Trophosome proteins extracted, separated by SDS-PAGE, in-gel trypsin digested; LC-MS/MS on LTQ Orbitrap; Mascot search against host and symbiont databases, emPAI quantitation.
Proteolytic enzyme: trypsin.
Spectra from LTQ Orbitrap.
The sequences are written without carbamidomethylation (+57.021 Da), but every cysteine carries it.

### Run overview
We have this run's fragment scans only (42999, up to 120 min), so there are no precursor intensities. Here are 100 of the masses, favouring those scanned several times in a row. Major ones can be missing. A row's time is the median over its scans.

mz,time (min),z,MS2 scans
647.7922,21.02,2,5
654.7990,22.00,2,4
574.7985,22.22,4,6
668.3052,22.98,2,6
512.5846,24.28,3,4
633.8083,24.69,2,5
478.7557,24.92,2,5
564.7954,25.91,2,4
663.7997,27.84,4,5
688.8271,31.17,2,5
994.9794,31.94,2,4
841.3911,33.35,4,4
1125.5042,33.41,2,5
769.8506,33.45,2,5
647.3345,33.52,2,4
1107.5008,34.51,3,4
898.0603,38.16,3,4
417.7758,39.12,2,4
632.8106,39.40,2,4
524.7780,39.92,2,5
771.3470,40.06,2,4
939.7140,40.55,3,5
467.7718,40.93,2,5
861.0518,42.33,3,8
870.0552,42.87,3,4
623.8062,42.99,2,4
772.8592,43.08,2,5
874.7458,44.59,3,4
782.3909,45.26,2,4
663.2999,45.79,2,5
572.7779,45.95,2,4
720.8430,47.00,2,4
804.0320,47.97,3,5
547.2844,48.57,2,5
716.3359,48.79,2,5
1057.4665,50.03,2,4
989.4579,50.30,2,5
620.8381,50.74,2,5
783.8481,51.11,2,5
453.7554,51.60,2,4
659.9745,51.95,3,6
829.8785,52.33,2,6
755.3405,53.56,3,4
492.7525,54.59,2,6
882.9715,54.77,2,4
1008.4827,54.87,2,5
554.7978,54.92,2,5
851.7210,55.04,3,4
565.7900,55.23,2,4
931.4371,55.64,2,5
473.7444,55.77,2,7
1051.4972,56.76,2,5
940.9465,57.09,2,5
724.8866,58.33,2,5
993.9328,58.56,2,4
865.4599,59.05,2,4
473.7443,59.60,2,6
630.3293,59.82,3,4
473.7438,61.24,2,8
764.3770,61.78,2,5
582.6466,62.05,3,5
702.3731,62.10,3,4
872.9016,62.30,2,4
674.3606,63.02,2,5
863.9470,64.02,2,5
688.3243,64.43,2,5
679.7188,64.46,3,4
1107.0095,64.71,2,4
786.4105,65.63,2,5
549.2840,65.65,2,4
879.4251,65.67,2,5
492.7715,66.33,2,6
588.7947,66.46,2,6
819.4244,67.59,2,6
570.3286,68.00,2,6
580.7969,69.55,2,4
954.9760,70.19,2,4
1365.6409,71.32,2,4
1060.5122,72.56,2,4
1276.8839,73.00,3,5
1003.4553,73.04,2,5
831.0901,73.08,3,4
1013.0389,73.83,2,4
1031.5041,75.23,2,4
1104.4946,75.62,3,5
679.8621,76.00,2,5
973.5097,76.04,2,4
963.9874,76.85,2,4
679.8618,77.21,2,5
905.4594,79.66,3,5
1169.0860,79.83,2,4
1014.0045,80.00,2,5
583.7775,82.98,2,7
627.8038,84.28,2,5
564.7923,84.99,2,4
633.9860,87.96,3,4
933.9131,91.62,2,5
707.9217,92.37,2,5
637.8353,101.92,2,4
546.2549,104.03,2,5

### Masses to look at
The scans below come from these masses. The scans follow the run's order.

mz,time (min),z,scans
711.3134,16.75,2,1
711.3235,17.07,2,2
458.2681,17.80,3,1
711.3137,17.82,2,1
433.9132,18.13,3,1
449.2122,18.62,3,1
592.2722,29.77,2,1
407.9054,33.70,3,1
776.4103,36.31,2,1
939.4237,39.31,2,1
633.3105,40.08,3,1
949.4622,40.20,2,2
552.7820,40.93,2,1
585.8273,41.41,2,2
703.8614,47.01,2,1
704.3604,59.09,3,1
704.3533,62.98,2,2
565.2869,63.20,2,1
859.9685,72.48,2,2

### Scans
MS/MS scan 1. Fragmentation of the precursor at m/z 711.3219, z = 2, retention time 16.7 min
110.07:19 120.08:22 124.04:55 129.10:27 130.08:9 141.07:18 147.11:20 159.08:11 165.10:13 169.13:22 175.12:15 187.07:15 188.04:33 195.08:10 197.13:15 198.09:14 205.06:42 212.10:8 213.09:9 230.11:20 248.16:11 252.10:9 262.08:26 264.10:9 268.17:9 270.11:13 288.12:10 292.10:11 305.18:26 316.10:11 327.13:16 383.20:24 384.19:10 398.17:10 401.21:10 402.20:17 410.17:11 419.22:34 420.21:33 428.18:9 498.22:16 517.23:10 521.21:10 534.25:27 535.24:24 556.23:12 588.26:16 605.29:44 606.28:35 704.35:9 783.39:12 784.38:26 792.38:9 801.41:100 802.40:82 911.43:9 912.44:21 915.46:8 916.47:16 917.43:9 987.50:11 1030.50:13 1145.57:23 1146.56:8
Candidate sequences:
#1 GM[Oxidation]GETQPVADNGTK isolated at M+1 [99%]
What each peak is:
y1-H2O	129.10
y1-NH3	130.08
b2-CH4SO	141.07
y1	147.11
b3-CH4SO	198.09
b2	205.06
y2	248.16
b3	262.08
PVA internal	268.17
GET-H2O internal	270.11
GET internal	288.12
y3	305.18
b4-CH4SO	327.13
y8 2+	401.21
y4-NH3	402.20
y4	419.22
b5-CH4SO	428.18
y5-NH3	517.23
y5	534.25
b6-CH4SO	556.23
y6-NH3	588.26
y6	605.29
y7	704.35
y8-H2O	783.39
y8-NH3	784.38
y8	801.41
y9-NH3	912.44
y10	1030.50

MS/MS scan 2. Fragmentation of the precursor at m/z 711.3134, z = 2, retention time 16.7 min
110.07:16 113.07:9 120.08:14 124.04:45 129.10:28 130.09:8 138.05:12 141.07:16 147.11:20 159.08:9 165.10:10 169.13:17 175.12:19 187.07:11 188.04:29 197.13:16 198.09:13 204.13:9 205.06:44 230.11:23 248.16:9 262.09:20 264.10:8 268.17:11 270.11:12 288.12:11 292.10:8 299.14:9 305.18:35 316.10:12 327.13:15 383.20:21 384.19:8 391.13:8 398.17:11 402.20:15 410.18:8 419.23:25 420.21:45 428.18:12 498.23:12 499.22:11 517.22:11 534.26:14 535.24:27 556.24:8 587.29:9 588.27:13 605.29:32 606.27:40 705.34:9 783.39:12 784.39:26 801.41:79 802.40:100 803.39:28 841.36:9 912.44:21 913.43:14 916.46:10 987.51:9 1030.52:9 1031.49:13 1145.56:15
Candidate sequences:
#1 GM[Oxidation]GETQPVADN[Deamidated]GTK [95%]
What each peak is:
y1-H2O	129.10
y1-NH3	130.09
b2-CH4SO	141.07
y1	147.11
b3-CH4SO	198.09
b2	205.06
y2	248.16
b3	262.09
PVA internal	268.17
GET-H2O internal	270.11
GET internal	288.12
y3	305.18
b4-CH4SO	327.13
PVAD internal	383.20
b4	391.13
y4-H2O	402.20
y4	420.21
b5-CH4SO	428.18
y5-H2O	517.22
y5	535.24
b6-CH4SO	556.24
y6-H2O	588.27
y6	606.27
y7	705.34
y8-H2O	784.39
y8	802.40
y9-H2O	912.44
y9-NH3	913.43
y10	1031.49

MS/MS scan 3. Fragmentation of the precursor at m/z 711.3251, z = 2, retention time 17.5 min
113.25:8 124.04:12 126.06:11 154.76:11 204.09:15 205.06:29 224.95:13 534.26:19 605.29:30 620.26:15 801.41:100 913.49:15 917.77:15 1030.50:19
Candidate sequences:
#1 GM[Oxidation]GETQPVADNGTK isolated at M+1 [85%]
What each peak is:
b2	205.06
y6	605.29
y8	801.41
y10	1030.50

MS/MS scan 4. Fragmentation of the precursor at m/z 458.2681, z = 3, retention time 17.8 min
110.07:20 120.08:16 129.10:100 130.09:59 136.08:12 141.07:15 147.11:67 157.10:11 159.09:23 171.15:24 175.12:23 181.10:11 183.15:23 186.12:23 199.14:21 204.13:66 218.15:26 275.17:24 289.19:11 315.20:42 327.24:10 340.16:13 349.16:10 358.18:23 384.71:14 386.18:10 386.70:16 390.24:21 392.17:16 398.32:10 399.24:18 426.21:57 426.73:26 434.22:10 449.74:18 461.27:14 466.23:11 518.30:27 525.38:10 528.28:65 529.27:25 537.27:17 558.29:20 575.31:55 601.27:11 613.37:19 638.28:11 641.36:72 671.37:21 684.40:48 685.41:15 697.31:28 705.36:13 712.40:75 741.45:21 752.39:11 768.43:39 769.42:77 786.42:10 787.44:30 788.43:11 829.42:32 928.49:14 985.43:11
Candidate sequences:
#1 KVVVVGGGTGGATAAK isolated at M+1 [90%]
What each peak is:
y1-H2O	129.10
y1-NH3	130.09
y1	147.11
y2	218.15
y3	289.19
b3	327.24
y9-H2O 2+	358.18
y10-H2O 2+	386.70
y4	390.24
y5	461.27
y6	518.30
b5	525.38
y7-NH3	558.29
y7	575.31
y11-H2O	829.42
y12-H2O	928.49

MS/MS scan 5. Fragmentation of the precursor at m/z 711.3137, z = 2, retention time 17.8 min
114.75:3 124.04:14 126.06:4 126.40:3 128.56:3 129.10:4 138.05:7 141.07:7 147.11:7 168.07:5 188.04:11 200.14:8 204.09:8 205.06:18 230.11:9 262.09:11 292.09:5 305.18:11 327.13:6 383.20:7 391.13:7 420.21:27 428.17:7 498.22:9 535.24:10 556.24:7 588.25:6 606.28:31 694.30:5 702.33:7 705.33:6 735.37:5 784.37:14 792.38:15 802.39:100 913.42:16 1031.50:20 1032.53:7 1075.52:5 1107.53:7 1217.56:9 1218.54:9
Same precursor as scan 2. Shared peaks include scan 2's y1, y3, y4, y5, y6, y7, y8 and y10.
Candidate sequences:
#1 GM[Oxidation]GETQPVADN[Deamidated]GTK [99%]
What each peak is:
y1-H2O	129.10
b2-CH4SO	141.07
y1	147.11
b2	205.06
TQ internal	230.11
b3	262.09
y3	305.18
b4	391.13
y4	420.21
b5-CH4SO	428.17
y5	535.24
y6	606.28
y7	705.33
y8-H2O	784.37
y8	802.39
y9-NH3	913.42
y10	1031.50
y12	1217.56

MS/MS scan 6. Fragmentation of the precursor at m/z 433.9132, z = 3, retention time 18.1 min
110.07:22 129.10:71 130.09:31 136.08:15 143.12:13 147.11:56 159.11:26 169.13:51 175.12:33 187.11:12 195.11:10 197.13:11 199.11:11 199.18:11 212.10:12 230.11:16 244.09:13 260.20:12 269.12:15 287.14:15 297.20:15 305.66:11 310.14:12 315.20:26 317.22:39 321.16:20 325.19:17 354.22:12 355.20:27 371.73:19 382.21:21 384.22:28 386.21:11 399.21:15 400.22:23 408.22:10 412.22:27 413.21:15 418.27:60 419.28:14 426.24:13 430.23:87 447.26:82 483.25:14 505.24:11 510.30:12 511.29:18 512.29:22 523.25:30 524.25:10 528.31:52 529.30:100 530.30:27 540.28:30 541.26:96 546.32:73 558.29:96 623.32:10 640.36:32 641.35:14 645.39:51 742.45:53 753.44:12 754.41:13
Candidate sequences:
#1 KSVDQPVQTGIK [99%]
What each peak is:
y1-H2O	129.10
y1-NH3	130.09
y1	147.11
y3 2+	159.11
PV-CO internal	169.13
SV internal	187.11
PV internal	197.13
b2-NH3	199.11
QT internal	230.11
y2	260.20
QTG-H2O internal	269.12
QTG internal	287.14
b3	315.20
y3	317.22
QPV internal	325.19
y7 2+	371.73
QTGI internal	400.22
b4-H2O	412.22
y4	418.27
b4	430.23
b9-H2O 2+	483.25
y5-H2O	528.31
y5-NH3	529.30
a5	530.30
b5-H2O	540.28
b5-NH3	541.26
y5	546.32
b5	558.29
y6	645.39
y7	742.45
b7	754.41

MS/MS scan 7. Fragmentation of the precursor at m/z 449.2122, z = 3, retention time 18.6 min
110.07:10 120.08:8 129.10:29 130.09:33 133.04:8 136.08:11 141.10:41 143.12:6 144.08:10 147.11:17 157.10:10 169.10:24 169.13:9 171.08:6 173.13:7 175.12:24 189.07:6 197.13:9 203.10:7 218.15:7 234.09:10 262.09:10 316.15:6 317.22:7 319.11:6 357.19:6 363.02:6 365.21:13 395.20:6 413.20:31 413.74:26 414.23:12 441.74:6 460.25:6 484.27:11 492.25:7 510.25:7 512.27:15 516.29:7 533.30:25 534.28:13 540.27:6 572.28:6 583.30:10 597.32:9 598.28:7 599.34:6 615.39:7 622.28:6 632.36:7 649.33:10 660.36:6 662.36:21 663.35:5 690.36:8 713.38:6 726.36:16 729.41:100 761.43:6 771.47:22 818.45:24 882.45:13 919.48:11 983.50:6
Candidate sequences:
#1 TTCTGVEM[Oxidation]FRK [90%]
What each peak is:
Imm-F	120.08
y1-H2O	129.10
y1-NH3	130.09
Imm-C(cam)	133.04
y1	147.11
b2	203.10
y8-CH4SO 2+	460.25
y8 2+	492.25
y4	597.32
y5-CH4SO	662.36
y5	726.36
y6-CH4SO	761.43
y7-CH4SO	818.45
y7	882.45
y8	983.50

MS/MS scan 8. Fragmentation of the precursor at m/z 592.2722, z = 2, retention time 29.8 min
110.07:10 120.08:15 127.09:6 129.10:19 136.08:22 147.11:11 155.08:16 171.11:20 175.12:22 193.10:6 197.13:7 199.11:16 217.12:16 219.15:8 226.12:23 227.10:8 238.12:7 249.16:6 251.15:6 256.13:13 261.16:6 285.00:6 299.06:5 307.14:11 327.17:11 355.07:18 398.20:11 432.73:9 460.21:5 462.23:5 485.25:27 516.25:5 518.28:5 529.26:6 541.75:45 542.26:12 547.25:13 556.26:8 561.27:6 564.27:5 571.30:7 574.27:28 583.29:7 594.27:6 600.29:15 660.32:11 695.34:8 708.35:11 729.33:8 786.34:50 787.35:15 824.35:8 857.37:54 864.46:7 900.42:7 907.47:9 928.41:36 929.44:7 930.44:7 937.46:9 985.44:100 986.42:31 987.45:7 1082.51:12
Candidate sequences:
#1 TPGAAGEDFYR [99%]
What each peak is:
Imm-F	120.08
PG-CO internal	127.09
Imm-Y	136.08
PG internal	155.08
a2	171.11
y1	175.12
b2	199.11
PGA internal	226.12
b3-H2O	238.12
b3	256.13
b4	327.17
b5	398.20
y3	485.25
y10 2+	541.75
y4	600.29
y5	729.33
y6	786.34
y7	857.37
y8	928.41
y9	985.44

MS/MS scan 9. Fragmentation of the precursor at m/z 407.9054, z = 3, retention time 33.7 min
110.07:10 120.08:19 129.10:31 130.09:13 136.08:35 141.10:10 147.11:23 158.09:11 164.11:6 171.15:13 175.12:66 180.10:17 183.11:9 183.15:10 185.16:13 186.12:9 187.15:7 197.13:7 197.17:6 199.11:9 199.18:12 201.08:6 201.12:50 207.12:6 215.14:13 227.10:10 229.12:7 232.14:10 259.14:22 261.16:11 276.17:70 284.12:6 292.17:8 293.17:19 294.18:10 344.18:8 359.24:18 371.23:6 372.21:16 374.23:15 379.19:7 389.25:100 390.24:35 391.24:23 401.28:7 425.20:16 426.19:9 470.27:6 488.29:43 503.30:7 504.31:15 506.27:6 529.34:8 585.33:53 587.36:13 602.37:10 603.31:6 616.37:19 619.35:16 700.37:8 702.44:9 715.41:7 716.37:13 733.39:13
Candidate sequences:
#1 KYVIDNVITR isolated at M+1 [99%]
What each peak is:
Imm-Y	136.08
y1-NH3	158.09
y1	175.12
y3-H2O 2+	186.12
IT-CO internal	187.15
IT-H2O internal	197.13
ID-CO internal	201.12
IT internal	215.14
ID internal	229.12
y2-NH3	259.14
y2	276.17
b2	292.17
y5-NH3 2+	293.17
y3	389.25
b3	391.24
b4	504.31
y5-NH3	585.33
y5	602.37
b5	619.35
y6-NH3	700.37
b6-NH3	716.37
b6	733.39

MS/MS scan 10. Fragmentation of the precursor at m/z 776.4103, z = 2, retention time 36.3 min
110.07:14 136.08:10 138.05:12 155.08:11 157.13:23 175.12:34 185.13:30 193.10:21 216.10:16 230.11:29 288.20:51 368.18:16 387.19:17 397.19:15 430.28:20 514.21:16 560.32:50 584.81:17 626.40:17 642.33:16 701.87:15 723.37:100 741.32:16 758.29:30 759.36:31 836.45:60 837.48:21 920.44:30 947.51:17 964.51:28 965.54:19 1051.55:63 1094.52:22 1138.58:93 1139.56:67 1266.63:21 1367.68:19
Candidate sequences:
#1 LATQSSQLYGTNLR [99%]
What each peak is:
Imm-Y	136.08
a2	157.13
y1	175.12
b2	185.13
QS internal	216.10
TQ internal	230.11
y2	288.20
y5	560.32
y6	723.37
y7	836.45
y8-NH3	947.51
y8	964.51
y9	1051.55
y10	1138.58
y11	1266.63
y12	1367.68

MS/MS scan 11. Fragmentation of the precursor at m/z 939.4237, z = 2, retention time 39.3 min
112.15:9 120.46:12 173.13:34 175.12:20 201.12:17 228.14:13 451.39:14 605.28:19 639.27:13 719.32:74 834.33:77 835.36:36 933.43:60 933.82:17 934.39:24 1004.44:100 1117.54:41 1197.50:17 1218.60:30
Candidate sequences:
#1 SLNDDDTLAVDNGNCVR [90%]
What each peak is:
a2	173.13
y1	175.12
b2	201.12
y5	605.28
y6	719.32
y8	933.43
y9	1004.44
y10	1117.54
y11	1218.60

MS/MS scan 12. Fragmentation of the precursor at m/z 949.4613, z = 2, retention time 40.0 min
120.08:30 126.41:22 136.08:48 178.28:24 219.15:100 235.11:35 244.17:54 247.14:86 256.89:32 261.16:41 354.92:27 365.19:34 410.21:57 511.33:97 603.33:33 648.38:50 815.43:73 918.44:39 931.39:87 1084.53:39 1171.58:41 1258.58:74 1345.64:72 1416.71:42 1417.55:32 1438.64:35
Candidate sequences:
#1 FVYAASSSTYGDHPGLPK isolated at M+1 [90%]
What each peak is:
Imm-F	120.08
Imm-Y	136.08
a2	219.15
YA internal	235.11
y2	244.17
b2	247.14
b3	410.21
y5	511.33
y6	648.38
y10	1084.53
y11	1171.58
y13	1345.64

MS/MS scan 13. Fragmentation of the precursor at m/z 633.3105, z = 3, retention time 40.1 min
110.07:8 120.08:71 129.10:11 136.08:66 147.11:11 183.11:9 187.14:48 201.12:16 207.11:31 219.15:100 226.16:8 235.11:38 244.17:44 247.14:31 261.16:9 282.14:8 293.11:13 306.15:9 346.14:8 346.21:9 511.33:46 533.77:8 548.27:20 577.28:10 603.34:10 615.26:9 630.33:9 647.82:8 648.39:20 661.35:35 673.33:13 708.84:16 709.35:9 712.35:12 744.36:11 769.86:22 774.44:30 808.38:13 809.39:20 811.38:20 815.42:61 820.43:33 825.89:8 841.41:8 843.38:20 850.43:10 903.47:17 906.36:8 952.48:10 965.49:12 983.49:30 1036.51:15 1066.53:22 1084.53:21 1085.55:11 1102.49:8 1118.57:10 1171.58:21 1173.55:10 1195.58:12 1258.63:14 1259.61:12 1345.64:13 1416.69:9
Candidate sequences:
#1 FVYAASSSTYGDHPGLPK isolated at M+1 [99%]
What each peak is:
Imm-H	110.07
Imm-F	120.08
y1-H2O	129.10
Imm-Y	136.08
y1	147.11
YA-CO internal	207.11
a2	219.15
y2-H2O	226.16
YA internal	235.11
y2	244.17
b2	247.14
YAA internal	306.15
y5	511.33
y10-H2O 2+	533.77
y11-H2O 2+	577.28
y6	648.39
y13 2+	673.33
y14 2+	708.84
y15 2+	744.36
y8	820.43
y16 2+	825.89
y9-H2O	965.49
y9	983.49
y10-H2O	1066.53
y10	1084.53
y11	1171.58
y12	1258.63
y13	1345.64
y14	1416.69

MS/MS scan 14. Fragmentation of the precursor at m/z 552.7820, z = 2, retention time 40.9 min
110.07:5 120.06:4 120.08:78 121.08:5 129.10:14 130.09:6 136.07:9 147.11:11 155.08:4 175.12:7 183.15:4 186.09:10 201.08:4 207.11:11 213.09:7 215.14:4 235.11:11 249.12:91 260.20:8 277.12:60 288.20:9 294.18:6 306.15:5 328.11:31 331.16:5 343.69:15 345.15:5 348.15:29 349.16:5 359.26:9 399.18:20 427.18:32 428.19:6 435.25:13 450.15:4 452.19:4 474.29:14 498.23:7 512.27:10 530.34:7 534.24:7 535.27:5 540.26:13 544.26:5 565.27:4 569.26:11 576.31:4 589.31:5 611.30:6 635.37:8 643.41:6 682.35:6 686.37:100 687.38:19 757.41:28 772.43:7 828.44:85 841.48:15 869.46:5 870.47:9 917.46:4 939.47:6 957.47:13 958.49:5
Candidate sequences:
#1 FEAAPDDVLK [99%]
What each peak is:
Imm-F	120.08
Imm-F M+1	121.08
y1-H2O	129.10
y1-NH3	130.09
y1	147.11
EA internal	201.08
PD internal	213.09
a2	249.12
y2	260.20
b2	277.12
PDD internal	328.11
y6 2+	343.69
b3	348.15
y3	359.26
PDDV internal	427.18
y4	474.29
b5-H2O	498.23
PDDVL internal	540.26
precursor-NH3 2+	544.26
y5	589.31
y6	686.37
y7	757.41
y8	828.44
y9-H2O	939.47
y9	957.47

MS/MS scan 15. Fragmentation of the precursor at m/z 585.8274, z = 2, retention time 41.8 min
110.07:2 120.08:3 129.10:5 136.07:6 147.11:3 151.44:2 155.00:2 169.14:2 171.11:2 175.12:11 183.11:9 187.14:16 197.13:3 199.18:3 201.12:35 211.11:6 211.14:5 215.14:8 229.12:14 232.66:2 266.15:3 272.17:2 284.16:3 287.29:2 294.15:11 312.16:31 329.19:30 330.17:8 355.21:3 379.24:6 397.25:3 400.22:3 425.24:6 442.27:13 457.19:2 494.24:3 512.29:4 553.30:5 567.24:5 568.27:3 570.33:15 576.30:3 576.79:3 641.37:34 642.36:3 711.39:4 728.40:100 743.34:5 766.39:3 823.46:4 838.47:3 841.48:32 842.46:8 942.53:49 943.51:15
Candidate sequences:
#1 EVTLSAQLPGR [99%]
What each peak is:
y1	175.12
TL-CO internal	187.14
TL-H2O internal	197.13
a2	201.12
b2-H2O	211.11
LP internal	211.14
TL internal	215.14
b2	229.12
b3-H2O	312.16
y3	329.19
LSAQ internal	400.22
b4-H2O	425.24
y4	442.27
y5-NH3	553.30
y5	570.33
y6	641.37
y7-NH3	711.39
y7	728.40
y8	841.48
b8	842.46
y9	942.53

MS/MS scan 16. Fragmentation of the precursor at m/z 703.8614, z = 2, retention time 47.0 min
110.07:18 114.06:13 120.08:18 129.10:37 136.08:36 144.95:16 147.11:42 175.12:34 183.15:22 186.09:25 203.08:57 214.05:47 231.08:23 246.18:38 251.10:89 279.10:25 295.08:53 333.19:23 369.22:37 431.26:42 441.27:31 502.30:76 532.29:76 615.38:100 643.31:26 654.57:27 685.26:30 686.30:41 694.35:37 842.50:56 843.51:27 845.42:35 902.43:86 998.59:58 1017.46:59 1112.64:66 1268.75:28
Candidate sequences:
#1 M[Oxidation]M[Oxidation]NGVNILANAVK [99%]
What each peak is:
y1-H2O	129.10
y1	147.11
b2-CH4SO	231.08
y2	246.18
b2	295.08
y4	431.26
y5	502.30
y6	615.38
y8	842.50
y10	998.59
y11	1112.64

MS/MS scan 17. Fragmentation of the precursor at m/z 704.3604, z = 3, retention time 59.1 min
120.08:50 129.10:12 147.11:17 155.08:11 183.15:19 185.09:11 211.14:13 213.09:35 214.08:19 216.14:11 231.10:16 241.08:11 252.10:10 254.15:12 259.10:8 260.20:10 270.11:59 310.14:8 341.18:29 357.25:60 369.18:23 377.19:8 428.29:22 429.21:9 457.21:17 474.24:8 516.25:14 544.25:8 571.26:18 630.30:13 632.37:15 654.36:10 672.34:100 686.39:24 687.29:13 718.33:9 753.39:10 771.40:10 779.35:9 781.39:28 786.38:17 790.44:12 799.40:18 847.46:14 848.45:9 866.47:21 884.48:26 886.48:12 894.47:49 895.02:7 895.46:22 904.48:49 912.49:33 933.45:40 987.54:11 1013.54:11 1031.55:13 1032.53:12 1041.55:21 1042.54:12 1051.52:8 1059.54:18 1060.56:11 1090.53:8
Candidate sequences:
#1 EESSRPIIFM[Oxidation]GGGTGFAPLK isolated at M+1 [99%]
What each peak is:
Imm-F	120.08
y1-H2O	129.10
y1	147.11
PI-CO internal	183.15
PI internal	211.14
a2	231.10
b2-H2O	241.08
b2	259.10
y2	260.20
y3	357.25
y4	428.29
b5-H2O	571.26
y6	632.37
a7	771.40
b7-H2O	781.39
y8	790.44
b7	799.40
y9	847.46
a8	884.48
y10-H2O	886.48
b8-H2O	894.47
b8-NH3	895.46
y10	904.48
b8	912.49
a9	1031.55
b9-H2O	1041.55
b9-NH3	1042.54
y11	1051.52
b9	1059.54

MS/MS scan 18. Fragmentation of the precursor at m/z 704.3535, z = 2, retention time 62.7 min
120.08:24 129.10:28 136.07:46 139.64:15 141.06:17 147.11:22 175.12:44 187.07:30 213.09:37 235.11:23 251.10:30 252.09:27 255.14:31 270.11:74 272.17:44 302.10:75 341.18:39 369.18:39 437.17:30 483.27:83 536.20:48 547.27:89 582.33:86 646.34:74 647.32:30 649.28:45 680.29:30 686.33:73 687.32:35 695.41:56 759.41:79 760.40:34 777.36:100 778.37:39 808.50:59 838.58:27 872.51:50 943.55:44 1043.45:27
Candidate sequences:
#1 DADYALLVGAM[Oxidation]PR [99%]
What each peak is:
Imm-Y	136.07
y1	175.12
b2	187.07
y2	272.17
b3	302.10
y5-CH4SO	483.27
b5	536.20
y5	547.27
y6-CH4SO	582.33
y6	646.34
b6	649.28
y7	759.41
y8	872.51
y9	943.55

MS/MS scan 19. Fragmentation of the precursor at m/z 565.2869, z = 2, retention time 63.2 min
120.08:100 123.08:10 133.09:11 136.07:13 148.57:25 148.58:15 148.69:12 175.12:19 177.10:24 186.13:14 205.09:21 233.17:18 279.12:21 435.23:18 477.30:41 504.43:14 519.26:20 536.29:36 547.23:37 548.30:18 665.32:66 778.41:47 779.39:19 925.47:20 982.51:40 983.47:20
Candidate sequences:
#1 FGFLETPYR [99%]
What each peak is:
Imm-F	120.08
Imm-Y	136.07
y1	175.12
a2	177.10
b2	205.09
y3	435.23
y4-NH3	519.26
y4	536.29
y5	665.32
y6	778.41
y7	925.47
y8	982.51

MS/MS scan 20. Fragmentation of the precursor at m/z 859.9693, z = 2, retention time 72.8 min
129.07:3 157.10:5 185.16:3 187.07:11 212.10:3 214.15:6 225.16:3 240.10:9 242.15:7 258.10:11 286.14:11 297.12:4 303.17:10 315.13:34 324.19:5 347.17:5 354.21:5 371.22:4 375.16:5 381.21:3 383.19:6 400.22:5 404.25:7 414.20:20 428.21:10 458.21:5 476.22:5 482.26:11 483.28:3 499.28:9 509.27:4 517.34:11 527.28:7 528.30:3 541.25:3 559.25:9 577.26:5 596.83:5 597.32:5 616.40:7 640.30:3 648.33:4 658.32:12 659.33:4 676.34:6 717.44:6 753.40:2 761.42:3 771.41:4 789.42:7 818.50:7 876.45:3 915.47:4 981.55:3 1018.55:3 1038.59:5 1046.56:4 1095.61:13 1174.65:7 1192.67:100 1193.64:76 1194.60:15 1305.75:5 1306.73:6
Candidate sequences:
#1 VGEQLPGGYTTVLSGLK [99%]
What each peak is:
b2	157.10
PGG internal	212.10
b3	286.14
GEQ-H2O internal	297.12
GEQ internal	315.13
PGGY internal	375.16
y4	404.25
b4	414.20
GEQL internal	428.21
PGGYT internal	476.22
b5-H2O	509.27
y5	517.34
b5	527.28
PGGYTT internal	577.26
y12 2+	596.83
y6	616.40
y7	717.44
y8	818.50
y9	981.55
y10	1038.59
y11	1095.61
y12-H2O	1174.65
y12	1192.67
y13	1305.75

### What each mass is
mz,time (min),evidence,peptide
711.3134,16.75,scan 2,GM[Oxidation]GETQPVADN[Deamidated]GTK
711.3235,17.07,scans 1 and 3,GM[Oxidation]GETQPVADNGTK isolated at M+1
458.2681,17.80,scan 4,KVVVVGGGTGGATAAK isolated at M+1
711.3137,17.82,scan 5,GM[Oxidation]GETQPVADN[Deamidated]GTK
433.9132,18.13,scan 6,KSVDQPVQTGIK
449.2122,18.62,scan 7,TTCTGVEM[Oxidation]FRK
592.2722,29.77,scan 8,TPGAAGEDFYR
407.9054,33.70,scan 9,KYVIDNVITR isolated at M+1
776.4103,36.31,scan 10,LATQSSQLYGTNLR
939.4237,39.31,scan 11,SLNDDDTLAVDNGNCVR
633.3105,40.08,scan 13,FVYAASSSTYGDHPGLPK isolated at M+1
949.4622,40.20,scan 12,FVYAASSSTYGDHPGLPK isolated at M+1
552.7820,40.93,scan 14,FEAAPDDVLK
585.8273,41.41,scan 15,EVTLSAQLPGR
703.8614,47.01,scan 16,M[Oxidation]M[Oxidation]NGVNILANAVK
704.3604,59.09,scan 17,EESSRPIIFM[Oxidation]GGGTGFAPLK isolated at M+1
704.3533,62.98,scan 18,DADYALLVGAM[Oxidation]PR
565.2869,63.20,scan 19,FGFLETPYR
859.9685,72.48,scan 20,VGEQLPGGYTTVLSGLK